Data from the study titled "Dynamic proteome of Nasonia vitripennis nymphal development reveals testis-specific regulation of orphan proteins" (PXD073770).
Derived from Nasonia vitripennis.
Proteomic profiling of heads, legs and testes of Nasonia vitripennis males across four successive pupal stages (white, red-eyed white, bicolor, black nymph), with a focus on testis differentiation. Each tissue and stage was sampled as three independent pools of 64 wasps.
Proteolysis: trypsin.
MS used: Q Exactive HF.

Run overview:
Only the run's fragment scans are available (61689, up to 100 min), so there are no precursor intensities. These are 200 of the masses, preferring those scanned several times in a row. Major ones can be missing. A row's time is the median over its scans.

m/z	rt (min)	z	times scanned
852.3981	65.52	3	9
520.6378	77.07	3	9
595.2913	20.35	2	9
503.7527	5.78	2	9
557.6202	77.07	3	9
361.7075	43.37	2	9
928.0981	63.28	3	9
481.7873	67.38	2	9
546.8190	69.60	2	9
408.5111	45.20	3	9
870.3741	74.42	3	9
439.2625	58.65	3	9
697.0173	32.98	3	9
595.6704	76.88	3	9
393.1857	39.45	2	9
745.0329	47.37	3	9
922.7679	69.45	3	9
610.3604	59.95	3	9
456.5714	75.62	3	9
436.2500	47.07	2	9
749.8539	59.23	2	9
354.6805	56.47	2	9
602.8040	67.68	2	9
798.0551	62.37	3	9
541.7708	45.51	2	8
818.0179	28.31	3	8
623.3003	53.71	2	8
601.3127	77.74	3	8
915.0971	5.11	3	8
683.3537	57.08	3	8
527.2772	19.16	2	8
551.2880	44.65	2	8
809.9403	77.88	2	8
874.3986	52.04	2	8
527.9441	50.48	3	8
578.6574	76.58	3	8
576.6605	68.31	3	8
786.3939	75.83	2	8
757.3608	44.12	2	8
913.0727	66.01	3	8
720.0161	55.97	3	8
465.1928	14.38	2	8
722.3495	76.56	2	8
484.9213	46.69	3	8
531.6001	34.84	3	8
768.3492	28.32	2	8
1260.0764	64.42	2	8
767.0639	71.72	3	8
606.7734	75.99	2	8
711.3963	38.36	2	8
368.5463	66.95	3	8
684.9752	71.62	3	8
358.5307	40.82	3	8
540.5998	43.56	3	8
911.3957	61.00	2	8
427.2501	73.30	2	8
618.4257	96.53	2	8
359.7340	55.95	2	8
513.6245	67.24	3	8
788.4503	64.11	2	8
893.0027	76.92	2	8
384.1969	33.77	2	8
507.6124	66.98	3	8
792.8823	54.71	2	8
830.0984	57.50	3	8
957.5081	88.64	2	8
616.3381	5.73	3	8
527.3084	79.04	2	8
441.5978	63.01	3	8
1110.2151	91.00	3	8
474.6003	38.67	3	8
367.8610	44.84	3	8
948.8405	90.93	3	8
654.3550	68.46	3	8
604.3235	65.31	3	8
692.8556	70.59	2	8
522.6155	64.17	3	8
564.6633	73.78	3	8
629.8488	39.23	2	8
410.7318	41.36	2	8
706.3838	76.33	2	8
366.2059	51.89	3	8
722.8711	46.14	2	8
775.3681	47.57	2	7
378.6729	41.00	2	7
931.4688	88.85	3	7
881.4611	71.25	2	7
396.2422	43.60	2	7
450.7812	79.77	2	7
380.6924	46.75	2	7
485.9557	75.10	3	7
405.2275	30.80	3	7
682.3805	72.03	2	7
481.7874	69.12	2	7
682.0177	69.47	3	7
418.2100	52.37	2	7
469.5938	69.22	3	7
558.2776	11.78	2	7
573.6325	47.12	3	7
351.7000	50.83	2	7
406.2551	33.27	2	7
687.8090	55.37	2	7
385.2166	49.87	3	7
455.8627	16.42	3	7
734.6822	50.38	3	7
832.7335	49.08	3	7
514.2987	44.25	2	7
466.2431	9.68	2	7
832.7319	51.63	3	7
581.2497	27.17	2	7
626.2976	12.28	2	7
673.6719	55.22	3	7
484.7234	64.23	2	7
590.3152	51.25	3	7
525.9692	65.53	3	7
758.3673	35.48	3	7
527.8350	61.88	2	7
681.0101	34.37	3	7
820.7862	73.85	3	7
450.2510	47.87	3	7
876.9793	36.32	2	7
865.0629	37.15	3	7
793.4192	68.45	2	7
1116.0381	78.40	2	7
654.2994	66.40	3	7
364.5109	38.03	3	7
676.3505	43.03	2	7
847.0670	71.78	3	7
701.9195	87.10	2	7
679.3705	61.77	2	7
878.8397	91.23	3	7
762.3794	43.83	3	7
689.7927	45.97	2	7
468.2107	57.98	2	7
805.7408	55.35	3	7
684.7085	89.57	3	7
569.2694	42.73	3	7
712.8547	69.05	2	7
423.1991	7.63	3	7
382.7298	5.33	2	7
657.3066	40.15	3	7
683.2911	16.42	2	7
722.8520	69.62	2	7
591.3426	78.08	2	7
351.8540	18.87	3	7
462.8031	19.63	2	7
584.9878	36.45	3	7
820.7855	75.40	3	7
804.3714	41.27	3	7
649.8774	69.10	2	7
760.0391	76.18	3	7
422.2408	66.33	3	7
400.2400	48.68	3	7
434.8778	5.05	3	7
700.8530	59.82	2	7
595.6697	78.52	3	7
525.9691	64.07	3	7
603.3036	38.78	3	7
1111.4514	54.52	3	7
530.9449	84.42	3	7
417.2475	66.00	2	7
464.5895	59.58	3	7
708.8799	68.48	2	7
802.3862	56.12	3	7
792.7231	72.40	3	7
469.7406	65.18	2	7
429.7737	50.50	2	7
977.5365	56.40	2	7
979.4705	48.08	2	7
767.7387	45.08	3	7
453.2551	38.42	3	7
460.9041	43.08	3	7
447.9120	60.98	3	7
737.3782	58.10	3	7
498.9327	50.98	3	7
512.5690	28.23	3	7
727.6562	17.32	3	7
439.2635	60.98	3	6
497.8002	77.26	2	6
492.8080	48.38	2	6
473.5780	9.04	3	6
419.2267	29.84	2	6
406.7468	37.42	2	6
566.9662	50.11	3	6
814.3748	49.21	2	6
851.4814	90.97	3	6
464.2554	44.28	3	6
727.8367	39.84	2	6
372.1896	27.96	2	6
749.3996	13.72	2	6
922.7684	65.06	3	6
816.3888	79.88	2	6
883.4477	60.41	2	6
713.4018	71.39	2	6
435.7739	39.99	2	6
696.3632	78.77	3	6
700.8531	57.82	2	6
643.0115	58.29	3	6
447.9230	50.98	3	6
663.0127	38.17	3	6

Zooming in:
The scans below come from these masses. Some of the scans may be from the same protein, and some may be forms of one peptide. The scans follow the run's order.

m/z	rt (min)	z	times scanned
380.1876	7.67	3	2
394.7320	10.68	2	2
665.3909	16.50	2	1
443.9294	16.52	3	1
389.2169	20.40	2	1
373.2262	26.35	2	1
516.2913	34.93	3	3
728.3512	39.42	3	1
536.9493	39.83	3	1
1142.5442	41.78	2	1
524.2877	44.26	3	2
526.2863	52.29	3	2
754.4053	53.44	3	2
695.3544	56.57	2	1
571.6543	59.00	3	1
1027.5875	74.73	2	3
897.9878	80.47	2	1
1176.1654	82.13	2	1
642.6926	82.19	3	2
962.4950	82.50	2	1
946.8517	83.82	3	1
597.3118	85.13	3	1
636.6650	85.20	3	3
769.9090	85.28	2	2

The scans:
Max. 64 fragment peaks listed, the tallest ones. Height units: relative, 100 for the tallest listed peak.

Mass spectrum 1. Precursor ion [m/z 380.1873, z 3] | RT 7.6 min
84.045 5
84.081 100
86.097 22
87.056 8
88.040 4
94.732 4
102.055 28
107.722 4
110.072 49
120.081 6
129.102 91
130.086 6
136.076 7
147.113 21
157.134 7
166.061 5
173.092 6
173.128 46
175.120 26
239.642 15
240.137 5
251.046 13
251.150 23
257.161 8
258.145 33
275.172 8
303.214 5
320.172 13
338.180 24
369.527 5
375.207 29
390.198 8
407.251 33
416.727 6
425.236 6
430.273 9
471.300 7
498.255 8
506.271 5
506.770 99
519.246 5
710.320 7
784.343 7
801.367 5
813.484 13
Assignments: [(147.11, "y1 +K"), (275.17, "y2 +Q"), (390.20, "y3 +D"), (519.25, "y4 +E"), (801.37, "y7 +PAN"), (338.18, "b3 +SLH"), (506.27, "b5 +PA"), (129.10, "y1-H2O"), (130.09, "y1-NH3"), (257.16, "y2-H2O"), (258.15, "y2-NH3"), (784.34, "y7-NH3"), (320.17, "b3-H2O"), (173.13, "a2"), (84.05, "imm(E-H2O)"), (84.08, "imm(K-NH3)"), (86.10, "imm(L/I)"), (87.06, "imm(N)"), (88.04, "imm(D)"), (102.06, "imm(E)"), (110.07, "imm(H)")]
Assignment: SLHPANEDQK
Estimated confidence: 99%
Other contenders: none
Protein: Heat shock protein 60 (100114031, A0A7M7G1E7)

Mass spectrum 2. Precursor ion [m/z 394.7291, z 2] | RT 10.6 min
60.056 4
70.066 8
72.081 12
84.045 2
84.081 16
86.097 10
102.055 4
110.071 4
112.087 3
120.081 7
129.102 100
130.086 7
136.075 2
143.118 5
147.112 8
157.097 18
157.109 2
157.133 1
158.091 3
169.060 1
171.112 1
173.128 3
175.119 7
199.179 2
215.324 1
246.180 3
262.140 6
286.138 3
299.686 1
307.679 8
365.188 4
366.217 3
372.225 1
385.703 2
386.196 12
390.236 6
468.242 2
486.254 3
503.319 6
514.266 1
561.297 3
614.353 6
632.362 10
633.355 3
Assignments: [(147.11, "y1 +K"), (262.14, "y2 +D"), (390.24, "y3 +K"), (503.32, "y4 +L"), (632.36, "y5 +E"), (366.22, "y6^2 +V"), (157.10, "b2 +GV"), (286.14, "b3 +E"), (130.09, "y1-NH3"), (372.23, "y3-H2O"), (614.35, "y5-H2O"), (307.68, "y5-H2O^2"), (129.10, "a2"), (486.25, "int(ELKD)"), (72.08, "imm(V)"), (84.05, "imm(E-H2O)"), (84.08, "imm(K-NH3)"), (86.10, "imm(L/I)"), (102.06, "imm(E)")]
Assignment: GVELKDK
Estimated confidence: 99%
Other contenders: none
Protein: Heat shock protein 60 (100114031, A0A7M7G1E7)

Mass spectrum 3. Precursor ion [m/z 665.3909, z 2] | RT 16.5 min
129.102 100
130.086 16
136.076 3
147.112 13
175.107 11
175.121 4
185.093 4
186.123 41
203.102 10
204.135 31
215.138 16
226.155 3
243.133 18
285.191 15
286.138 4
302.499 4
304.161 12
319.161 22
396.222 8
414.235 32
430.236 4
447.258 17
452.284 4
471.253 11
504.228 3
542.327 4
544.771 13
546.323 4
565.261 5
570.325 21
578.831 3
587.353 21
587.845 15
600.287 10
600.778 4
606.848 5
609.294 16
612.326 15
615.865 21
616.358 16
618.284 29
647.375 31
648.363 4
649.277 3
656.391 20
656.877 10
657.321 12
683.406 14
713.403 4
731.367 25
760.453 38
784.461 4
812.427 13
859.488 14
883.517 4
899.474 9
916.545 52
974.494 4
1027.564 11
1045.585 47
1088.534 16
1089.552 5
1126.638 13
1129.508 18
Assignments: [(147.11, "y1 +K"), (204.14, "y2 +G"), (319.16, "y3 +D"), (447.26, "y4 +K"), (546.32, "y5 +V"), (647.38, "y6 +T"), (760.45, "y7 +I"), (916.55, "y9 +GV"), (1045.59, "y10 +E"), (587.35, "y11^2 +K"), (615.87, "y12^2 +G"), (285.19, "b3 +VGK"), (414.24, "b4 +E"), (471.25, "b5 +G"), (570.33, "b6 +V"), (683.41, "b7 +I"), (784.46, "b8 +T"), (883.52, "b9 +V"), (1126.64, "b11 +KD"), (130.09, "y1-NH3"), (186.12, "y2-H2O"), (430.24, "y4-NH3"), (1027.56, "y10-H2O"), (578.83, "y11-NH3^2"), (606.85, "y12-H2O^2"), (396.22, "b4-H2O"), (129.10, "a2"), (542.33, "a6"), (656.39, "prec-H2O^2"), (656.88, "prec-NH3^2"), (215.14, "int(IT)"), (286.14, "int(EGV)")]
Assignment: VGKEGVITVKDGK
Estimated confidence: 99%
Other contenders: none
Protein: Heat shock protein 60 (100114031, A0A7M7G1E7)

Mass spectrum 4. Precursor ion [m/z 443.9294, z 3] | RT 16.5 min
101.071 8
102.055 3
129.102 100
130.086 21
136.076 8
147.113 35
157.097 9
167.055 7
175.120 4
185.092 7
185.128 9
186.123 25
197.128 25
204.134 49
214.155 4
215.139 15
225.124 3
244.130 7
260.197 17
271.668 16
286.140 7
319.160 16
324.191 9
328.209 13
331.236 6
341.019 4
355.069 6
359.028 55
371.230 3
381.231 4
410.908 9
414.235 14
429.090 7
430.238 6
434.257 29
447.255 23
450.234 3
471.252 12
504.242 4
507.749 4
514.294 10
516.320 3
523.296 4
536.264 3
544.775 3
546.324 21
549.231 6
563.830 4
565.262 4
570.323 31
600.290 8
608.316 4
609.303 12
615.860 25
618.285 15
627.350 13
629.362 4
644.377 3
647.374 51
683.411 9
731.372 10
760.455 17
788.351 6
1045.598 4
The same neutral mass as scan 3, at another charge and at about the same time. Recurring here: scan 3's y2, y3, y4, y5, y6, y7, y10 and y12^2.
Assignments: [(147.11, "y1 +K"), (204.13, "y2 +G"), (319.16, "y3 +D"), (447.26, "y4 +K"), (546.32, "y5 +V"), (647.37, "y6 +T"), (324.19, "y6^2"), (760.46, "y7 +I"), (1045.60, "y10 +EGV"), (523.30, "y10^2"), (615.86, "y12^2 +GK"), (410.91, "y12^3"), (157.10, "b2 +VG"), (414.24, "b4 +KE"), (471.25, "b5 +G"), (570.32, "b6 +V"), (683.41, "b7 +I"), (563.83, "b11^2"), (130.09, "y1-NH3"), (186.12, "y2-H2O"), (430.24, "y4-NH3"), (629.36, "y6-H2O"), (514.29, "y10-H2O^2"), (129.10, "a2"), (197.13, "int(IT-H2O)"), (215.14, "int(IT)"), (244.13, "int(KD)"), (286.14, "int(EGV)"), (371.23, "int(GVIT)"), (102.06, "imm(E)")]
Assignment: VGKEGVITVKDGK
Estimated confidence: 99%
Other contenders: none
Protein: Heat shock protein 60 (100114031, A0A7M7G1E7)

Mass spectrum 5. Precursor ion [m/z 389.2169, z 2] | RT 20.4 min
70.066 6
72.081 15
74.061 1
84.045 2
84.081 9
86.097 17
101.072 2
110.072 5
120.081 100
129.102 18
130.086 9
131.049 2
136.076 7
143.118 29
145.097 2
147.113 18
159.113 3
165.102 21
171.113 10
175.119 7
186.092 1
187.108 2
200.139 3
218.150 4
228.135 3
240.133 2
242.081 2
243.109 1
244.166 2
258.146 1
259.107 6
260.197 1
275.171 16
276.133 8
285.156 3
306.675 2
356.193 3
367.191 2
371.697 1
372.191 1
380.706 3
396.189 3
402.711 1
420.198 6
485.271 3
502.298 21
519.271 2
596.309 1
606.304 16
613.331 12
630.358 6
Assignments: [(147.11, "y1 +K"), (218.15, "y2 +A"), (275.17, "y3 +G"), (502.30, "y5 +NI"), (630.36, "y6 +Q"), (276.13, "b2 +FQ"), (129.10, "y1-H2O"), (130.09, "y1-NH3"), (200.14, "y2-H2O"), (258.15, "y3-NH3"), (485.27, "y5-NH3"), (613.33, "y6-NH3"), (259.11, "b2-NH3"), (380.71, "prec-NH3^2"), (143.12, "int(IG-CO)"), (171.11, "int(IG)"), (228.14, "int(NI)"), (243.11, "int(QN)"), (285.16, "int(NIG)"), (356.19, "int(QNI)"), (84.05, "imm(Q-NH3)"), (84.08, "imm(K-NH3)"), (86.10, "imm(L/I)"), (101.07, "imm(Q)"), (120.08, "imm(F)")]
Assignment: FQNIGAK
Estimated confidence: 99%
Other contenders: none
Protein: Heat shock protein 60 (100114031, A0A7M7G1E7)

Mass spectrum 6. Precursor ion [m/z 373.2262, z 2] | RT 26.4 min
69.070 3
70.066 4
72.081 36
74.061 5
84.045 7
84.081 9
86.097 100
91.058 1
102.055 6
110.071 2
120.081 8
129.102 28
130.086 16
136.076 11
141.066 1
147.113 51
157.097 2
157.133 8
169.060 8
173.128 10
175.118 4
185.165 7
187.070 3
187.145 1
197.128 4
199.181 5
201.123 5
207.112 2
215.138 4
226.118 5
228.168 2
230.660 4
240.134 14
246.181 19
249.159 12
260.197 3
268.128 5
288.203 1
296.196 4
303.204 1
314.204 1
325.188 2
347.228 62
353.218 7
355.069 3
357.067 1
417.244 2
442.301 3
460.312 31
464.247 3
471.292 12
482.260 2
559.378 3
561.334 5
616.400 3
Assignments: [(147.11, "y1 +K"), (246.18, "y2 +V"), (347.23, "y3 +T"), (460.31, "y4 +I"), (230.66, "y4^2"), (559.38, "y5 +V"), (616.40, "y6 +G"), (187.07, "b2 +EG"), (129.10, "y1-H2O"), (130.09, "y1-NH3"), (228.17, "y2-H2O"), (442.30, "y4-H2O"), (169.06, "b2-H2O"), (268.13, "b3-H2O"), (482.26, "b5-H2O"), (102.06, "a1"), (157.10, "int(GV)"), (173.13, "int(TV-CO)"), (187.15, "int(IT-CO)"), (197.13, "int(IT-H2O)"), (201.12, "int(TV)"), (215.14, "int(IT)"), (296.20, "int(VIT-H2O)"), (314.20, "int(VIT)"), (72.08, "imm(V)"), (74.06, "imm(T)"), (84.05, "imm(E-H2O)"), (84.08, "imm(K-NH3)"), (86.10, "imm(L/I)")]
Assignment: EGVITVK
Estimated confidence: 99%
Other contenders: none
Protein: Heat shock protein 60 (100114031, A0A7M7G1E7)

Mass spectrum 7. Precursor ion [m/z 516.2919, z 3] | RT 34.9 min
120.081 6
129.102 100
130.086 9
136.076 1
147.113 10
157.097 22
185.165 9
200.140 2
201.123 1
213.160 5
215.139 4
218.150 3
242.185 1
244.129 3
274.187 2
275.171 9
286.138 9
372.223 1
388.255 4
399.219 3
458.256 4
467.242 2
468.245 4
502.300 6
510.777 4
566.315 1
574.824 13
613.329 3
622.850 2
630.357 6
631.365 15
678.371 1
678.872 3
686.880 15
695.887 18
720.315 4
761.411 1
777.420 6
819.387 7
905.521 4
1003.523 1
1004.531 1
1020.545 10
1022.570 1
Against scan 2, the neutral mass is about 758.41 Da heavier. The peaks in common include scan 2's b2, b3 and y1. Shifted by that mass: scan 2's y2 to 1020.55 (y9 here).
Assignments: [(147.11, "y1 +K"), (218.15, "y2 +A"), (275.17, "y3 +G"), (388.26, "y4 +I"), (502.30, "y5 +N"), (630.36, "y6 +Q"), (777.42, "y7 +F"), (905.52, "y8 +K"), (1020.55, "y9 +D"), (510.78, "y9^2"), (574.82, "y10^2 +K"), (631.37, "y11^2 +L"), (695.89, "y12^2 +E"), (157.10, "b2 +GV"), (286.14, "b3 +E"), (399.22, "b4 +L"), (130.09, "y1-NH3"), (200.14, "y2-H2O"), (201.12, "y2-NH3"), (613.33, "y6-NH3"), (1003.52, "y9-NH3"), (566.32, "y10-NH3^2"), (622.85, "y11-NH3^2"), (686.88, "y12-H2O^2"), (129.10, "a2"), (242.19, "int(LK)"), (244.13, "int(KD)"), (372.22, "int(KDK)"), (120.08, "imm(F)"), (1004.53, "y9-NH3+i")]
Assignment: GVELKDKFQNIGAK
Estimated confidence: 99%
Other contenders: none
Protein: Heat shock protein 60 (100114031, A0A7M7G1E7)

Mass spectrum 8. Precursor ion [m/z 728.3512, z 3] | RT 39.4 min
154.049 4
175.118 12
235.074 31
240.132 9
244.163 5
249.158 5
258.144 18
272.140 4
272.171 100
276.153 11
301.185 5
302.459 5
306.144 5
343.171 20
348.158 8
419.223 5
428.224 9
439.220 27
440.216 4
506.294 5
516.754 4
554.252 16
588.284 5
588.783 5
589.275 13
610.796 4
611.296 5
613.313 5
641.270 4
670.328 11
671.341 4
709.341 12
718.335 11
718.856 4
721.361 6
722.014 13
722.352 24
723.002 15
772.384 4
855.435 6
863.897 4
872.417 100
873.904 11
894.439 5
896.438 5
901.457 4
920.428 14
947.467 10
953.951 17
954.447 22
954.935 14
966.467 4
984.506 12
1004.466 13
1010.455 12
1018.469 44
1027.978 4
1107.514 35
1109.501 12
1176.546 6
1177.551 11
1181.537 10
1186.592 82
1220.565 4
Assignments: [(276.15, "y2 +EK"), (439.22, "y3 +Y"), (554.25, "y4 +D"), (641.27, "y5 +S"), (920.43, "y15^2"), (343.17, "b3 +RAD"), (855.44, "b7"), (428.22, "b7^2"), (613.31, "b10^2 +QIE"), (670.33, "b11^2 +N"), (872.42, "b15^2"), (953.95, "b16^2 +Y"), (1018.47, "b17^2 +E"), (258.14, "y2-H2O"), (1181.54, "y10-H2O"), (1004.47, "y17-H2O^2"), (419.22, "b7-H2O^2"), (966.47, "b8-NH3"), (863.90, "b15-NH3^2"), (722.01, "prec-H2O^3"), (722.35, "prec-NH3^3"), (954.45, "b16^2+i")]
Assignment: RADQLRDQIENTTSDYEK with an M+1 precursor
Estimated confidence: 99%
Other contenders: none
Protein: Heat shock protein 60 (100114031, A0A7M7G1E7)

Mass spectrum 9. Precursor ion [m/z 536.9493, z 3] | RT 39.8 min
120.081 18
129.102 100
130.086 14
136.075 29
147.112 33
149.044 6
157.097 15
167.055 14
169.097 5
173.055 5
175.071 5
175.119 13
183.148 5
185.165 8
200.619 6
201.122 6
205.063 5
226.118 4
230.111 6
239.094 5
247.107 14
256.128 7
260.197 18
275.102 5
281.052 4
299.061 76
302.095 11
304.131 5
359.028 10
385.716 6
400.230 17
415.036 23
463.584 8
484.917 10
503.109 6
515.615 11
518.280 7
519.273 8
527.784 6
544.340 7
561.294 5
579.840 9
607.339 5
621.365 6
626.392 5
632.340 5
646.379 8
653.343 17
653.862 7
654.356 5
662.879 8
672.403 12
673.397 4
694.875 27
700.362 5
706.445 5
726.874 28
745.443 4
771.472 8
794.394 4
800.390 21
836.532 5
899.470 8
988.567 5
Assignments: [(147.11, "y1 +K"), (260.20, "y2 +L"), (518.28, "y4 +EE"), (646.38, "y5 +K"), (745.44, "y6 +V"), (988.57, "y8 +DK"), (579.84, "y10^2 +AV"), (726.87, "y12^2 +M(ox)M(ox)"), (484.92, "y12^3"), (157.10, "b2 +GV"), (304.13, "b3 +M(ox)"), (130.09, "y1-NH3"), (694.88, "y12-CH4SO^2"), (800.39, "b8-CH4SO"), (129.10, "a2"), (515.62, "prec-CH4SO^3")]
Assignment: GVM(ox)M(ox)AVDKVKEELK
Estimated confidence: 99%
Other contenders: none
Protein: Heat shock protein 60 (100114031, A0A7M7G1E7)

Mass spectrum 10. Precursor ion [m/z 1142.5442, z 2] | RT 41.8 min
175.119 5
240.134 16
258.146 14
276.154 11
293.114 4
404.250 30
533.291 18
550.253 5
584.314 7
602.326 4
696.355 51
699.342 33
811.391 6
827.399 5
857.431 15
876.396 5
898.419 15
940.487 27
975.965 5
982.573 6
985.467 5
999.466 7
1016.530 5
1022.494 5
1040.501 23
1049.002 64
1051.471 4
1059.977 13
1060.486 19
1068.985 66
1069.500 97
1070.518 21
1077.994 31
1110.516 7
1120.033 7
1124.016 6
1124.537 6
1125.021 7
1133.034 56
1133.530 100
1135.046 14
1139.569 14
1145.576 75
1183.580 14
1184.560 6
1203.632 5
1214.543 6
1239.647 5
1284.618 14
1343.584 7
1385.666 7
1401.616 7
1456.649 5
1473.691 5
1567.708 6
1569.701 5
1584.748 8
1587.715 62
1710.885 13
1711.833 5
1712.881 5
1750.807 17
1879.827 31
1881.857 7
Assignments: [(276.15, "y2 +EK"), (404.25, "y3 +K"), (533.29, "y4 +E"), (696.36, "y5 +Y"), (811.39, "y6 +D"), (898.42, "y7 +S"), (999.47, "y8 +T"), (1214.54, "y10 +NT"), (1343.58, "y11 +E"), (1584.75, "y13 +QI"), (1049.00, "y17^2"), (584.31, "b5"), (699.34, "b6 +D"), (827.40, "b7 +Q"), (940.49, "b8 +I"), (1183.58, "b10 +EN"), (1284.62, "b11 +T"), (1385.67, "b12 +T"), (1587.72, "b14 +SD"), (1750.81, "b15 +Y"), (1879.83, "b16 +E"), (1068.99, "b18^2 +KE"), (258.15, "y2-H2O"), (1567.71, "y13-NH3"), (975.97, "y16-H2O^2"), (1040.50, "y17-NH3^2"), (1569.70, "b14-H2O"), (1059.98, "b18-H2O^2"), (1060.49, "b18-NH3^2"), (1133.03, "prec-H2O^2"), (1133.53, "prec-NH3^2"), (293.11, "int(YE)"), (550.25, "int(YEKE)")]
Assignment: ADQLRDQIENTTSDYEKEK with an M+1 precursor
Estimated confidence: 99%
Other contenders: none
Protein: Heat shock protein 60 (100114031, A0A7M7G1E7)

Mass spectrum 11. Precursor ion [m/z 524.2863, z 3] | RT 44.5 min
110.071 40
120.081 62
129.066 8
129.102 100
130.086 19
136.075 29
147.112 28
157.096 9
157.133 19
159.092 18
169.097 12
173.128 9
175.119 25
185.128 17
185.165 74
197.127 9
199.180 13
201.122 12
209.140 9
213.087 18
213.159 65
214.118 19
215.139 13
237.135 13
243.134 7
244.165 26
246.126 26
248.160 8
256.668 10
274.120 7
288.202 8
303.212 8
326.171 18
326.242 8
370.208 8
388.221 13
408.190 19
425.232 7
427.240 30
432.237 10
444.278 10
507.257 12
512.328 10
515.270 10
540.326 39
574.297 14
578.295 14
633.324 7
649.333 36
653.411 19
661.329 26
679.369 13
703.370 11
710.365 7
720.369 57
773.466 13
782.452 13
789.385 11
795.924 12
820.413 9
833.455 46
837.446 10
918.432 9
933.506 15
Assignments: [(147.11, "y1 +K"), (244.17, "y2 +P"), (388.22, "y4 +GS"), (574.30, "y5 +W"), (661.33, "y6 +S"), (789.39, "y7 +Q"), (918.43, "y8 +E"), (427.24, "b4"), (540.33, "b5 +I"), (653.41, "b6 +L"), (782.45, "b7 +E"), (129.10, "y1-H2O"), (130.09, "y1-NH3"), (157.10, "y3-H2O^2"), (370.21, "y4-H2O"), (507.26, "y9-H2O^2"), (512.33, "a5"), (159.09, "imm(W)")]
Assignment: GRNVILEQSWGSPK
Estimated confidence: 90%
Other contenders: none
Protein: Heat shock protein 60 (100114031, A0A7M7G1E7)
Another precursor seems to contribute: VLIAAAVC(cam)TK, 2+, precursor 523.31. Ions: b2 213.16, y2 248.16, b3 326.24, y3 408.19, y5 578.30, y6 649.33, y7 720.37, y8 833.46

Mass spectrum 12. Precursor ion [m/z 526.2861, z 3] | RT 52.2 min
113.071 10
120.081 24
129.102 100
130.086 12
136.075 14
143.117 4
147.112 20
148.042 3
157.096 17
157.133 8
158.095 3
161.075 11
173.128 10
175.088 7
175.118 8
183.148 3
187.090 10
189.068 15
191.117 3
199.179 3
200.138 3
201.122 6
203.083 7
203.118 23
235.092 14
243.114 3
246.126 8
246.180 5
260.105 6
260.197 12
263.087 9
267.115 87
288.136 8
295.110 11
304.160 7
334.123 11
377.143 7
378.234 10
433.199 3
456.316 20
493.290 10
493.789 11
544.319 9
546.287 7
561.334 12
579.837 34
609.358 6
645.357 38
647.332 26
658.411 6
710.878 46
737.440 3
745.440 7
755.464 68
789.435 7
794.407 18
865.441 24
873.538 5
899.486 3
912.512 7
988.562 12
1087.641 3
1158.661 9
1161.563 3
Relative to scan 9, this peptide measures about 31.99 Da lighter. Recurring here: that scan's b2, y1, y2, y6, y8 and y10^2. Moved by the same mass, divided by the ion's charge: scan 9's y12^2 to 710.88.
Assignments: [(147.11, "y1 +K"), (260.20, "y2 +L"), (745.44, "y6"), (873.54, "y7 +K"), (988.56, "y8 +D"), (1087.64, "y9 +V"), (544.32, "y9^2"), (1158.66, "y10 +A"), (579.84, "y10^2"), (645.36, "y11^2 +M"), (710.88, "y12^2 +M"), (157.10, "b2 +GV"), (288.14, "b3 +M"), (130.09, "y1-NH3"), (129.10, "a2"), (334.12, "int(MMA)")]
Assignment: GVMMAVDKVKEELK
Estimated confidence: 99%
Other contenders: none
Protein: Heat shock protein 60 (100114031, A0A7M7G1E7)

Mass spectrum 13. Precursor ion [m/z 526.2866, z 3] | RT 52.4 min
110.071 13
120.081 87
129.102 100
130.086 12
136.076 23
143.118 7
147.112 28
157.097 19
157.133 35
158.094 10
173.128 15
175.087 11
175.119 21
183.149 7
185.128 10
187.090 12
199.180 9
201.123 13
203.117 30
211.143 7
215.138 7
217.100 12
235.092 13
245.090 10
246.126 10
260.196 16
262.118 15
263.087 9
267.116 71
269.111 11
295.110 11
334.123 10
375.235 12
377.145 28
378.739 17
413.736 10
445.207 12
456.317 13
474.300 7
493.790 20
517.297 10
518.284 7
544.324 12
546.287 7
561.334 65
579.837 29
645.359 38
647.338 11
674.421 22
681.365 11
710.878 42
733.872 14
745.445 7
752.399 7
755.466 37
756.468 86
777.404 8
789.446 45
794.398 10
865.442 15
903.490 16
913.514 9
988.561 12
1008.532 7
The same precursor as scan 12 and at about the same time. The peaks in common include scan 12's y1, y2, y6, y8, y9^2, y10^2, y11^2 and y12^2.
Assignments: [(147.11, "y1 +K"), (260.20, "y2 +L"), (518.28, "y4 +EE"), (745.45, "y6 +VK"), (988.56, "y8 +DK"), (544.32, "y9^2 +V"), (579.84, "y10^2 +A"), (645.36, "y11^2 +M"), (710.88, "y12^2 +M"), (157.10, "b2 +GV"), (130.09, "y1-NH3"), (129.10, "a2"), (334.12, "int(MMA)")]
Assignment: GVMMAVDKVKEELK
Estimated confidence: 99%
Other contenders: none
Protein: Heat shock protein 60 (100114031, A0A7M7G1E7)

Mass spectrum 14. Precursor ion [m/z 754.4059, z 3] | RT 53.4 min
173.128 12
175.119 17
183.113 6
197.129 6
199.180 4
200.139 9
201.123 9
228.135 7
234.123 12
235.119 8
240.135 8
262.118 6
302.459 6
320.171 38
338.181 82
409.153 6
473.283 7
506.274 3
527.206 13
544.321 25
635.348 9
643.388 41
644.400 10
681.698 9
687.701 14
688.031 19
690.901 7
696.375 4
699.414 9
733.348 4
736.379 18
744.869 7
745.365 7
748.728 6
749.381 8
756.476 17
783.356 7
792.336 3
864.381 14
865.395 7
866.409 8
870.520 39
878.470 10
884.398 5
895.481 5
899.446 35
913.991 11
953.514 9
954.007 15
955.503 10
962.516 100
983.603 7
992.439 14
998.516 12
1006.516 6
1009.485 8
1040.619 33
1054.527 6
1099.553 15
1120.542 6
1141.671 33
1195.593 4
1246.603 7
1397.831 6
Against scan 1, the neutral mass is about 1122.66 Da heavier. The peaks in common include that scan's b3 and b5. Shifted by that mass: that scan's y2 to 1397.83 (y13 here).
Assignments: [(175.12, "y1 +R"), (473.28, "y4 +NAL"), (544.32, "y5 +A"), (643.39, "y6 +V"), (756.48, "y7 +I"), (870.52, "y8 +N"), (983.60, "y9 +I"), (1040.62, "y10 +G"), (1141.67, "y11 +T"), (1397.83, "y13 +QK"), (699.41, "y13^2"), (878.47, "y16^2 +NED"), (913.99, "y17^2 +A"), (962.52, "y18^2 +P"), (687.70, "y19^3 +H"), (201.12, "b2 +SL"), (338.18, "b3 +H"), (506.27, "b5 +PA"), (864.38, "b8 +NED"), (992.44, "b9 +Q"), (1120.54, "b10 +K"), (690.90, "y13-NH3^2"), (953.51, "y18-H2O^2"), (954.01, "y18-NH3^2"), (183.11, "b2-H2O"), (320.17, "b3-H2O"), (744.87, "b14-NH3^2"), (173.13, "a2"), (748.73, "prec-NH3^3"), (200.14, "int(IN-CO)"), (228.14, "int(IN)"), (235.12, "int(HP)"), (527.21, "int(PANED)"), (688.03, "y19^3+i"), (745.37, "b14-NH3^2+i")]
Assignment: SLHPANEDQKTGINIVANALR
Estimated confidence: 99%
Other contenders: none
Protein: Heat shock protein 60 (100114031, A0A7M7G1E7)

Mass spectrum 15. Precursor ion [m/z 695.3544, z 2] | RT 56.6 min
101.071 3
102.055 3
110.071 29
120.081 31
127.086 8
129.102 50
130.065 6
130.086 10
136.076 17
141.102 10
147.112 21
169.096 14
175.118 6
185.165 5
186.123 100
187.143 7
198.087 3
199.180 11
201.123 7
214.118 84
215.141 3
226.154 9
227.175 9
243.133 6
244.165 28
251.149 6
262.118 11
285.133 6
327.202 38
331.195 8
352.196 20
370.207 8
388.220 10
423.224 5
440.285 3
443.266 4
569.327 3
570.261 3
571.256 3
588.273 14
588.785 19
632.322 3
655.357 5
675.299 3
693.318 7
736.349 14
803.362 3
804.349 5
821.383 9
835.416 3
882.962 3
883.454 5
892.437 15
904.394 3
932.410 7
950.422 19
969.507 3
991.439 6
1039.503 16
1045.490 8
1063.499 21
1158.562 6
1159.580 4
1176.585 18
Against scan 11, the neutral mass is about 181.14 Da lighter. Shared peaks include that scan's y1, y2 and y4.
Assignments: [(147.11, "y1 +K"), (244.17, "y2 +P"), (331.20, "y3 +S"), (388.22, "y4 +G"), (693.32, "y6 +SW(diox)"), (821.38, "y7 +Q"), (950.42, "y8 +E"), (1063.50, "y9 +L"), (1176.59, "y10 +I"), (214.12, "b2 +NV"), (327.20, "b3 +I"), (440.29, "b4 +L"), (569.33, "b5 +E"), (129.10, "y1-H2O"), (130.09, "y1-NH3"), (226.15, "y2-H2O"), (370.21, "y4-H2O"), (588.27, "y5-H2O"), (803.36, "y7-H2O"), (804.35, "y7-NH3"), (932.41, "y8-H2O"), (1045.49, "y9-H2O"), (186.12, "a2"), (199.18, "int(IL-CO)"), (227.18, "int(IL)"), (243.13, "int(LE)"), (101.07, "imm(Q)"), (102.06, "imm(E)")]
Assignment: NVILEQSW(diox)GSPK
Estimated confidence: 90%
Other contenders: none
Protein: Heat shock protein 60 (100114031, A0A7M7G1E7)

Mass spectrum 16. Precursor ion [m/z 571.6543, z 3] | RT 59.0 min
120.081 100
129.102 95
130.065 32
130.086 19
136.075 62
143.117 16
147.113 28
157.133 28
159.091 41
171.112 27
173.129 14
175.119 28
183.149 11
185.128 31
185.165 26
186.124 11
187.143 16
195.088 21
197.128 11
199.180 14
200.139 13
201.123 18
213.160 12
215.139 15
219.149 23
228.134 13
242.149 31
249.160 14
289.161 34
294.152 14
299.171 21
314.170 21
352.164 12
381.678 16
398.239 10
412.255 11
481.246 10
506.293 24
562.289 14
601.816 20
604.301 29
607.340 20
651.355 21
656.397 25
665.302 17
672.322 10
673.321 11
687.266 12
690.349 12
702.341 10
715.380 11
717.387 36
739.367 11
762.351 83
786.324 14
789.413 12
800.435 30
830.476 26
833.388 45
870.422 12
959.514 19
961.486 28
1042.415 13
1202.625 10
Assignments: [(175.12, "y1 +R"), (289.16, "y2 +N"), (665.30, "y6"), (762.35, "y7 +P"), (381.68, "y7^2"), (833.39, "y8 +A"), (961.49, "y9 +K"), (481.25, "y9^2"), (1202.63, "y12 +AAV"), (601.82, "y12^2"), (651.36, "y13^2 +V"), (715.38, "y14^2 +Q"), (800.44, "y16^2 +GL"), (171.11, "b2 +IG"), (412.26, "b4 +LQ"), (143.12, "a2"), (242.15, "int(VAA)"), (299.17, "int(GLQ)"), (398.24, "int(GLQV)"), (120.08, "imm(F)")]
Assignment: IGLQVAAVKAPGFGDNR
Estimated confidence: 99%
Other contenders: none
Protein: Heat shock protein 60 (100114031, A0A7M7G1E7)

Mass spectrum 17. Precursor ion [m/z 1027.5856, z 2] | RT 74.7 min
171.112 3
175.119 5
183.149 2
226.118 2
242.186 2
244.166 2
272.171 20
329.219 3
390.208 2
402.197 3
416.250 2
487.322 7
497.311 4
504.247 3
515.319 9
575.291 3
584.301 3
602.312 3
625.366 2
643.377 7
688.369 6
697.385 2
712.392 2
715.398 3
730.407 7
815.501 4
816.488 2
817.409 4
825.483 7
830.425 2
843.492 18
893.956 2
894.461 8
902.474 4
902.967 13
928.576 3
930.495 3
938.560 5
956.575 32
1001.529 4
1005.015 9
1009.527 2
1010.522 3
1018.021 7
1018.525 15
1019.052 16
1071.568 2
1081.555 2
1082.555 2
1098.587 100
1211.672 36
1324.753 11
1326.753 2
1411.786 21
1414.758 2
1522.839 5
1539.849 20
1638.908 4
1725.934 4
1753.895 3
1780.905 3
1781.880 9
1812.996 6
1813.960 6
Assignments: [(175.12, "y1 +R"), (390.21, "y3 +SQ"), (504.25, "y4 +N"), (575.29, "y5 +A"), (688.37, "y6 +L"), (817.41, "y7 +E"), (930.50, "y8 +L"), (1001.53, "y9 +A"), (1098.59, "y10 +P"), (1211.67, "y11 +I"), (1324.75, "y12 +I"), (1411.79, "y13 +S"), (1539.85, "y14 +Q"), (1638.91, "y15 +V"), (1725.93, "y16 +S"), (1813.00, "y17 +S"), (242.19, "b2 +KI"), (329.22, "b3 +S"), (416.25, "b4 +S"), (515.32, "b5 +V"), (643.38, "b6 +Q"), (730.41, "b7 +S"), (843.49, "b8 +I"), (956.58, "b9 +I"), (1081.56, "y10-NH3"), (697.39, "y13-H2O^2"), (1522.84, "y14-NH3"), (497.31, "b5-H2O"), (625.37, "b6-H2O"), (712.39, "b7-H2O"), (825.48, "b8-H2O"), (938.56, "b9-H2O"), (487.32, "a5"), (815.50, "a8"), (928.58, "a9"), (402.20, "int(SSVQ)"), (1082.56, "y10-NH3+i")]
Assignment: KISSVQSIIPALELANSQR
Estimated confidence: 99%
Other contenders: none
Protein: Heat shock protein 60 (100114031, A0A7M7G1E7)

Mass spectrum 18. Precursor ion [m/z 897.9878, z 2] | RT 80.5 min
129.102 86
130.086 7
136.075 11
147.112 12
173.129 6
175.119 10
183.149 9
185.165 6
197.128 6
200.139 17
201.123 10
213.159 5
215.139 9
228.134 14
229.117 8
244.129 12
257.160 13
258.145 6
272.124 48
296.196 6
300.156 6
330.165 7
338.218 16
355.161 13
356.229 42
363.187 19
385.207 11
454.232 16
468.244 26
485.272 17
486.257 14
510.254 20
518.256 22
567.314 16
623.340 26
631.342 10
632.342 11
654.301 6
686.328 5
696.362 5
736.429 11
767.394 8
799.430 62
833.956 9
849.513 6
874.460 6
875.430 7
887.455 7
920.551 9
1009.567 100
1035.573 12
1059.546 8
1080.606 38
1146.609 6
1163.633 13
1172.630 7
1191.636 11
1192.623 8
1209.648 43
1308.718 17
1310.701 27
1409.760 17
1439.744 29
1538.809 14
Assignments: [(147.11, "y1 +K"), (363.19, "y3 +SE"), (510.25, "y4 +F"), (623.34, "y5 +L"), (736.43, "y6 +I"), (849.51, "y7 +L"), (920.55, "y8 +A"), (1035.57, "y9 +D"), (1163.63, "y10 +Q"), (1310.70, "y11 +F"), (1439.74, "y12 +E"), (1538.81, "y13 +V"), (833.96, "y14^2 +K"), (257.16, "b3 +GAK"), (356.23, "b4 +V"), (485.27, "b5 +E"), (632.34, "b6 +F"), (875.43, "b8 +QD"), (1059.55, "b10 +AL"), (1172.63, "b11 +I"), (129.10, "y1-H2O"), (130.09, "y1-NH3"), (258.15, "y2-H2O"), (1146.61, "y10-NH3"), (338.22, "b4-H2O"), (468.24, "b5-NH3"), (300.16, "int(DAL)")]
Assignment: GAKVEFQDALILFSEK
Estimated confidence: 99%
Other contenders: none
Protein: Heat shock protein 60 (100114031, A0A7M7G1E7)

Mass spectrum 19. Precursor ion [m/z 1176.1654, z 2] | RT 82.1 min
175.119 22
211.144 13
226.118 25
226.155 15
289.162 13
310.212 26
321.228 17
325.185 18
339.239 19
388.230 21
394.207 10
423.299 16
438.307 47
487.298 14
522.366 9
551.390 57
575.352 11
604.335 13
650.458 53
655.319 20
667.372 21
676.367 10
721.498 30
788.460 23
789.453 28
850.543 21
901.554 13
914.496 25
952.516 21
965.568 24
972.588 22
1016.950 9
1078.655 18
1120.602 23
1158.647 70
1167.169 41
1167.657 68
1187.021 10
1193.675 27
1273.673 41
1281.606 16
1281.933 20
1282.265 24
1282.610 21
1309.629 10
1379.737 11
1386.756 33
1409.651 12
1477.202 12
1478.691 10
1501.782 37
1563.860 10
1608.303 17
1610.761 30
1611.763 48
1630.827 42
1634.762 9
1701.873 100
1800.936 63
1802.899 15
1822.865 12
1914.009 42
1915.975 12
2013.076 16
Assignments: [(175.12, "y1 +R"), (289.16, "y2 +N"), (388.23, "y3 +V"), (487.30, "y4 +V"), (788.46, "y7 +STL"), (901.55, "y8 +L"), (972.59, "y9 +A"), (1158.65, "y11 +GE"), (1273.67, "y12 +D"), (1386.76, "y13 +I"), (1501.78, "y14 +D"), (1630.83, "y15 +E"), (1701.87, "y16 +A"), (1800.94, "y17 +V"), (1914.01, "y18 +I"), (2013.08, "y19 +V"), (226.16, "b2 +KP"), (339.24, "b3 +L"), (438.31, "b4 +V"), (551.39, "b5 +I"), (650.46, "b6 +V"), (721.50, "b7 +A"), (850.54, "b8 +E"), (965.57, "b9 +D"), (1078.66, "b10 +I"), (1193.68, "b11 +D"), (1379.74, "b13 +GE"), (1563.86, "b15 +AL"), (321.23, "b3-H2O"), (1167.66, "prec-NH3^2"), (211.14, "int(PL)"), (310.21, "int(PLV)"), (423.30, "int(PLVI)"), (522.37, "int(PLVIV)")]
Assignment: KPLVIVAEDIDGEALSTLVVNR
Estimated confidence: 99%
Other contenders: none
Protein: Heat shock protein 60 (100114031, A0A7M7G1E7)

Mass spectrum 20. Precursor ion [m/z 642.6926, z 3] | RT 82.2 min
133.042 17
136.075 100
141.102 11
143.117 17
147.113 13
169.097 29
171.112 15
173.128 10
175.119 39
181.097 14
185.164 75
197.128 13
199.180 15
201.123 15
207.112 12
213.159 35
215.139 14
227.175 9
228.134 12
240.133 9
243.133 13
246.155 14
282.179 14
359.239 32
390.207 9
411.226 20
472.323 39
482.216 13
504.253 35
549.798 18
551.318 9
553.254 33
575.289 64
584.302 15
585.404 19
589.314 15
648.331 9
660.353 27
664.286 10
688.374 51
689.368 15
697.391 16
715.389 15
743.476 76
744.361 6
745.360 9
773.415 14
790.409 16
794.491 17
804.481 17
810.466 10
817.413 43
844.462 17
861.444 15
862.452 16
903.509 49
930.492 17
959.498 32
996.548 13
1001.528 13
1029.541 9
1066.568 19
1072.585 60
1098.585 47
Relative to scan 17, this peptide measures about 128.10 Da lighter. Shared peaks include that scan's y3, y4, y5, y6, y7, y8, y9 and y10. Moved by the same mass: scan 17's b3 to 201.12 (b2 here), b8 to 715.39 (b7 here).
Assignments: [(175.12, "y1 +R"), (390.21, "y3 +SQ"), (504.25, "y4 +N"), (575.29, "y5 +A"), (688.37, "y6 +L"), (817.41, "y7 +E"), (930.49, "y8 +L"), (1001.53, "y9 +A"), (1098.59, "y10 +P"), (549.80, "y10^2"), (201.12, "b2 +IS"), (715.39, "b7"), (584.30, "b6-H2O"), (697.39, "b7-H2O"), (810.47, "b8-H2O"), (173.13, "a2"), (282.18, "int(IPA)")]
Assignment: ISSVQSIIPALELANSQR
Estimated confidence: 99%
Other contenders: none
Protein: Heat shock protein 60 (100114031, A0A7M7G1E7)
Another precursor seems to contribute: VGLTNYAAAYC(cam)TGLLLAR, 3+, precursor 643.01. Ions: y2 246.16, y3 359.24, y4 472.32, y5 585.40, b6 648.33, y7 743.48, b8 790.41, b9 861.44, y8 903.51, y9 1066.57

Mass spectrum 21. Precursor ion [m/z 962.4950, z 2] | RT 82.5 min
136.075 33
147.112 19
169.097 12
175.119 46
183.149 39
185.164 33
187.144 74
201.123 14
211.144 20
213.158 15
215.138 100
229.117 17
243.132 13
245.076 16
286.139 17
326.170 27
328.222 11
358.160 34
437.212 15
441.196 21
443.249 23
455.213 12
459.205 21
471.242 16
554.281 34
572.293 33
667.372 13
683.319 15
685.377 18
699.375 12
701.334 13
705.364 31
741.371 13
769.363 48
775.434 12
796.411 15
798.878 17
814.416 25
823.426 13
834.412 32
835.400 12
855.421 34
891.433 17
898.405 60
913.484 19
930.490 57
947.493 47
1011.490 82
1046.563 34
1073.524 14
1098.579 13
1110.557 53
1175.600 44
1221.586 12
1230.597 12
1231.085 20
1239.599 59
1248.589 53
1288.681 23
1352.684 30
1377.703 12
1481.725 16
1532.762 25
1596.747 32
Assignments: [(175.12, "y1 +R"), (437.21, "y3 +FD"), (769.36, "y6 +GM(ox)K"), (898.41, "y7 +E"), (1011.49, "y8 +I"), (1110.56, "y9 +V"), (1239.60, "y10 +E"), (1352.68, "y11 +L"), (1481.73, "y12 +E"), (741.37, "y12^2"), (1596.75, "y13 +D"), (798.88, "y13^2"), (855.42, "y14^2 +I"), (215.14, "b2 +TL"), (328.22, "b3 +I"), (443.25, "b4 +D"), (572.29, "b5 +E"), (685.38, "b6 +L"), (814.42, "b7 +E"), (913.48, "b8 +V"), (705.36, "y6-CH4SO"), (834.41, "y7-CH4SO"), (947.49, "y8-CH4SO"), (1046.56, "y9-CH4SO"), (1175.60, "y10-CH4SO"), (1221.59, "y10-H2O"), (1288.68, "y11-CH4SO"), (1532.76, "y13-CH4SO"), (823.43, "y14-CH4SO^2"), (554.28, "b5-H2O"), (796.41, "b7-H2O"), (187.14, "a2"), (930.49, "prec-CH4SO^2"), (185.16, "int(VI-CO)"), (201.12, "int(ID-CO)"), (213.16, "int(VI)"), (229.12, "int(ID)"), (243.13, "int(EL)"), (245.08, "int(DE)"), (358.16, "int(IDE)"), (471.24, "int(LIDE)")]
Assignment: TLIDELEVIEGM(ox)KFDR
Estimated confidence: 99%
Other contenders: none
Protein: Heat shock protein 60 (100114031, A0A7M7G1E7)

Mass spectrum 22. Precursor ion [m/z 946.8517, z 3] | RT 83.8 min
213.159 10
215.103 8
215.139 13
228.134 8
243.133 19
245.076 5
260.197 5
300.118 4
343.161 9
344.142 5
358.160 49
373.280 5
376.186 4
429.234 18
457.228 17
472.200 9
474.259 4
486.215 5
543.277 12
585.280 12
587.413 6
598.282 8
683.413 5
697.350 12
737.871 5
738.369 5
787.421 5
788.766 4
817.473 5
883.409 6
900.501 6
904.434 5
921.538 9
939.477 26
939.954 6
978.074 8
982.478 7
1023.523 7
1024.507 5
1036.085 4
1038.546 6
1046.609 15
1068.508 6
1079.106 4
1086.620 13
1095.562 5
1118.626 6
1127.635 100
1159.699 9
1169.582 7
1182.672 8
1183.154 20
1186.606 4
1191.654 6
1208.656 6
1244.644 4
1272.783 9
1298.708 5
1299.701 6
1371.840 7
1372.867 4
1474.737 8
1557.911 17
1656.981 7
Assignments: [(260.20, "y2 +LK"), (373.28, "y3 +L"), (587.41, "y5 +TL"), (817.47, "y7 +DD"), (1046.61, "y9 +TK"), (1159.70, "y10 +I"), (1272.78, "y11 +L"), (1371.84, "y12 +V"), (1557.91, "y14 +GE"), (1656.98, "y15 +V"), (921.54, "y17^2 +GQ"), (978.07, "y18^2 +L"), (1079.11, "y20^2 +SD"), (1127.64, "y21^2 +P"), (1191.65, "y22^2 +Q"), (1298.71, "y24^2 +DV"), (243.13, "b2 +IE"), (358.16, "b3 +D"), (457.23, "b4 +V"), (585.28, "b5 +Q"), (1118.63, "y21-H2O^2"), (1182.67, "y22-H2O^2"), (1183.15, "y22-NH3^2"), (215.14, "a2"), (429.23, "a4"), (213.16, "int(VL)"), (215.10, "int(DV)"), (228.13, "int(VQ)"), (245.08, "int(ED)"), (300.12, "int(PSD)"), (343.16, "int(DVQ)"), (598.28, "int(PSDLGQ)")]
Assignment: IEDVQPSDLGQVGEVLITKDDTLLLK
Estimated confidence: 99%
Other contenders: none
Protein: Heat shock protein 60 (100114031, A0A7M7G1E7)

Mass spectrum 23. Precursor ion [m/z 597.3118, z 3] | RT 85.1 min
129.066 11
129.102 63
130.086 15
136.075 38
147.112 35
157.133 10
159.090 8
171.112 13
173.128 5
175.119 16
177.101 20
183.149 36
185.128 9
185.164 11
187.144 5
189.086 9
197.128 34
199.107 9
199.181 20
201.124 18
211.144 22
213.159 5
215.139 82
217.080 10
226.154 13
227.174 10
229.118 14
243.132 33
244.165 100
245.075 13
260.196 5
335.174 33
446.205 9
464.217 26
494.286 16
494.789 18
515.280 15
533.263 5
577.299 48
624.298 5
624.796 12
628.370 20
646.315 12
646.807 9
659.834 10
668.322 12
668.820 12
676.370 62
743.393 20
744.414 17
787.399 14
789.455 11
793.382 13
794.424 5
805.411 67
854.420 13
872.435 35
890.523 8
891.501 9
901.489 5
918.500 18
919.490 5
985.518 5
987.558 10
Assignments: [(147.11, "y1 +K"), (335.17, "y3 +GM"), (464.22, "y4 +E"), (577.30, "y5 +I"), (676.37, "y6 +V"), (805.41, "y7 +E"), (918.50, "y8 +L"), (515.28, "b5"), (628.37, "b6 +I"), (743.39, "b7 +D"), (872.44, "b8 +E"), (985.52, "b9 +L"), (129.10, "y1-H2O"), (130.09, "y1-NH3"), (446.21, "y4-H2O"), (787.40, "y7-H2O"), (854.42, "b8-H2O")]
Assignment: DGKTLIDELEVIEGMK
Estimated confidence: 99%
Other contenders: none
Protein: Heat shock protein 60 (100114031, A0A7M7G1E7)

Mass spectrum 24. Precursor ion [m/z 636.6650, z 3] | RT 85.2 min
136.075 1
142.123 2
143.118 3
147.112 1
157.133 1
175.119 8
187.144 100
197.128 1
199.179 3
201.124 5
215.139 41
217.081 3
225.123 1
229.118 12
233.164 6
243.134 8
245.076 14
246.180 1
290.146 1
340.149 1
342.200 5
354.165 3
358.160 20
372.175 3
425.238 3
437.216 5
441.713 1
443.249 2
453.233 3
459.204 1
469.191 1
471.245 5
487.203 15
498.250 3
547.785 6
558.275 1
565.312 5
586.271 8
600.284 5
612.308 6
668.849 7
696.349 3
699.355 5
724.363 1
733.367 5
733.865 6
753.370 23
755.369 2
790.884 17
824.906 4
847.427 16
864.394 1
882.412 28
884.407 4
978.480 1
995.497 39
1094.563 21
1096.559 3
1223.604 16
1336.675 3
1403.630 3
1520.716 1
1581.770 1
Compared with scan 21, this peptide measures about 16.00 Da lighter. Shared peaks include scan 21's b2, b4, y1 and y3. Shifted by that mass: that scan's y6 to 753.37, y7 to 882.41, y8 to 995.50, y9 to 1094.56, y10 to 1223.60.
Assignments: [(175.12, "y1 +R"), (290.15, "y2 +D"), (437.22, "y3 +F"), (565.31, "y4 +K"), (696.35, "y5 +M"), (753.37, "y6 +G"), (882.41, "y7 +E"), (441.71, "y7^2"), (995.50, "y8 +I"), (498.25, "y8^2"), (1094.56, "y9 +V"), (547.79, "y9^2"), (1223.60, "y10 +E"), (612.31, "y10^2"), (668.85, "y11^2 +L"), (733.37, "y12^2 +E"), (790.88, "y13^2 +D"), (847.43, "y14^2 +I"), (215.14, "b2 +TL"), (443.25, "b4 +ID"), (864.39, "y7-H2O"), (724.36, "y12-H2O^2"), (197.13, "b2-H2O"), (425.24, "b4-H2O"), (187.14, "a2"), (201.12, "int(ID-CO)"), (217.08, "int(DE-CO)"), (225.12, "int(EL-H2O)"), (229.12, "int(ID)"), (243.13, "int(EL)"), (245.08, "int(DE)"), (340.15, "int(IDE-H2O)"), (342.20, "int(LID)"), (354.17, "int(ELE-H2O)"), (358.16, "int(IDE)"), (372.18, "int(ELE)"), (471.25, "int(LIDE)"), (487.20, "int(DELE)"), (733.87, "y12^2+i")]
Assignment: TLIDELEVIEGMKFDR
Estimated confidence: 99%
Other contenders: none
Protein: Heat shock protein 60 (100114031, A0A7M7G1E7)

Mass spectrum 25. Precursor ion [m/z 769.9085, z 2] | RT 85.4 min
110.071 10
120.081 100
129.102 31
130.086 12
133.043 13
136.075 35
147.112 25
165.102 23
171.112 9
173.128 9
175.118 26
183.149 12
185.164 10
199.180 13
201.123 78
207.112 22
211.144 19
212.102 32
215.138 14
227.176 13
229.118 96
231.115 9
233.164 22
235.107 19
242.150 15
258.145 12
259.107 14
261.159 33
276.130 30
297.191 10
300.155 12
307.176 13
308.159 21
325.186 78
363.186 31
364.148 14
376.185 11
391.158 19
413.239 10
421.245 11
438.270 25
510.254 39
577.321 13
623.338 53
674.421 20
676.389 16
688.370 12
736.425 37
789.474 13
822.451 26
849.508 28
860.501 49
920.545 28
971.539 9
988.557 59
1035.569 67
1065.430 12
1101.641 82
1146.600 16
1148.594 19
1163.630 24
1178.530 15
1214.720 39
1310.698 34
Relative to scan 18, the neutral mass is about 256.16 Da lighter. Shared peaks include scan 18's y4, y5, y6, y7, y8, y9, y10 and y11. Moved by the same mass: that scan's b5 to 229.12 (b2 here), b6 to 376.19 (b3 here).
Assignments: [(147.11, "y1 +K"), (363.19, "y3 +SE"), (510.25, "y4 +F"), (623.34, "y5 +L"), (736.43, "y6 +I"), (849.51, "y7 +L"), (920.55, "y8 +A"), (1035.57, "y9 +D"), (1163.63, "y10 +Q"), (1310.70, "y11 +F"), (229.12, "b2 +VE"), (376.19, "b3 +F"), (129.10, "y1-H2O"), (130.09, "y1-NH3"), (258.15, "y2-H2O"), (1146.60, "y10-NH3"), (201.12, "a2"), (199.18, "int(LI-CO)"), (207.11, "int(FS-CO)"), (227.18, "int(LI)"), (233.16, "int(LF-CO)"), (235.11, "int(FS)"), (261.16, "int(LF)"), (300.16, "int(DAL)"), (364.15, "int(FSE)"), (391.16, "int(FQD)"), (413.24, "int(DALI)"), (120.08, "imm(F)")]
Assignment: VEFQDALILFSEK
Estimated confidence: 99%
Other contenders: none
Protein: Heat shock protein 60 (100114031, A0A7M7G1E7)
Another precursor seems to contribute: IQEFVAEC(cam)AIC(cam)QAIVTTVEK, 3+, precursor 770.39. Ions: b2 242.15, y5 577.32, y6 676.39, y7 789.47, y8 860.50, y10 1148.59

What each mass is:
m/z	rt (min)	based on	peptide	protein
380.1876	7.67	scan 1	SLHPANEDQK	Heat shock protein 60 (A0A7M7G1E7)
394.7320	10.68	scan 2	GVELKDK	Heat shock protein 60 (A0A7M7G1E7)
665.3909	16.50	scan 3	VGKEGVITVKDGK	Heat shock protein 60 (A0A7M7G1E7)
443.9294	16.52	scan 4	VGKEGVITVKDGK	Heat shock protein 60 (A0A7M7G1E7)
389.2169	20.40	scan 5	FQNIGAK	Heat shock protein 60 (A0A7M7G1E7)
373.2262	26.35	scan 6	EGVITVK	Heat shock protein 60 (A0A7M7G1E7)
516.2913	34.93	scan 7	GVELKDKFQNIGAK	Heat shock protein 60 (A0A7M7G1E7)
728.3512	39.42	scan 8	RADQLRDQIENTTSDYEK with an M+1 precursor	Heat shock protein 60 (A0A7M7G1E7)
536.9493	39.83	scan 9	GVM(ox)M(ox)AVDKVKEELK	Heat shock protein 60 (A0A7M7G1E7)
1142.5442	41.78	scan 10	ADQLRDQIENTTSDYEKEK with an M+1 precursor	Heat shock protein 60 (A0A7M7G1E7)
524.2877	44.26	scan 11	GRNVILEQSWGSPK	Heat shock protein 60 (A0A7M7G1E7)
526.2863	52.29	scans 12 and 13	GVMMAVDKVKEELK	Heat shock protein 60 (A0A7M7G1E7)
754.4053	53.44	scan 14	SLHPANEDQKTGINIVANALR	Heat shock protein 60 (A0A7M7G1E7)
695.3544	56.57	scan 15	NVILEQSW(diox)GSPK	Heat shock protein 60 (A0A7M7G1E7)
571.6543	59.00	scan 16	IGLQVAAVKAPGFGDNR	Heat shock protein 60 (A0A7M7G1E7)
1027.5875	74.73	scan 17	KISSVQSIIPALELANSQR	Heat shock protein 60 (A0A7M7G1E7)
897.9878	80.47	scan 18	GAKVEFQDALILFSEK	Heat shock protein 60 (A0A7M7G1E7)
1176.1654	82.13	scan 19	KPLVIVAEDIDGEALSTLVVNR	Heat shock protein 60 (A0A7M7G1E7)
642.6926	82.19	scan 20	ISSVQSIIPALELANSQR	Heat shock protein 60 (A0A7M7G1E7)
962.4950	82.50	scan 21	TLIDELEVIEGM(ox)KFDR	Heat shock protein 60 (A0A7M7G1E7)
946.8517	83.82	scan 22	IEDVQPSDLGQVGEVLITKDDTLLLK	Heat shock protein 60 (A0A7M7G1E7)
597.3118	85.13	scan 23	DGKTLIDELEVIEGMK	Heat shock protein 60 (A0A7M7G1E7)
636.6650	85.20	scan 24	TLIDELEVIEGMKFDR	Heat shock protein 60 (A0A7M7G1E7)
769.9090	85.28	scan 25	VEFQDALILFSEK	Heat shock protein 60 (A0A7M7G1E7)

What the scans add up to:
- Scans 1, 2, 3, 4, 5, 6, 7, 8, 9, 10, 11, 12, 13, 14, 15, 16, 17, 18, 19, 20, 21, 22, 23, 24 and 25: 21 peptides of Heat shock protein 60 (100114031, A0A7M7G1E7). These scans cover residues 56-69, 80-93, 140-153, 190-218, 231-287, 290-306, 331-356, 367-386 and 450-470 of its 572 residues.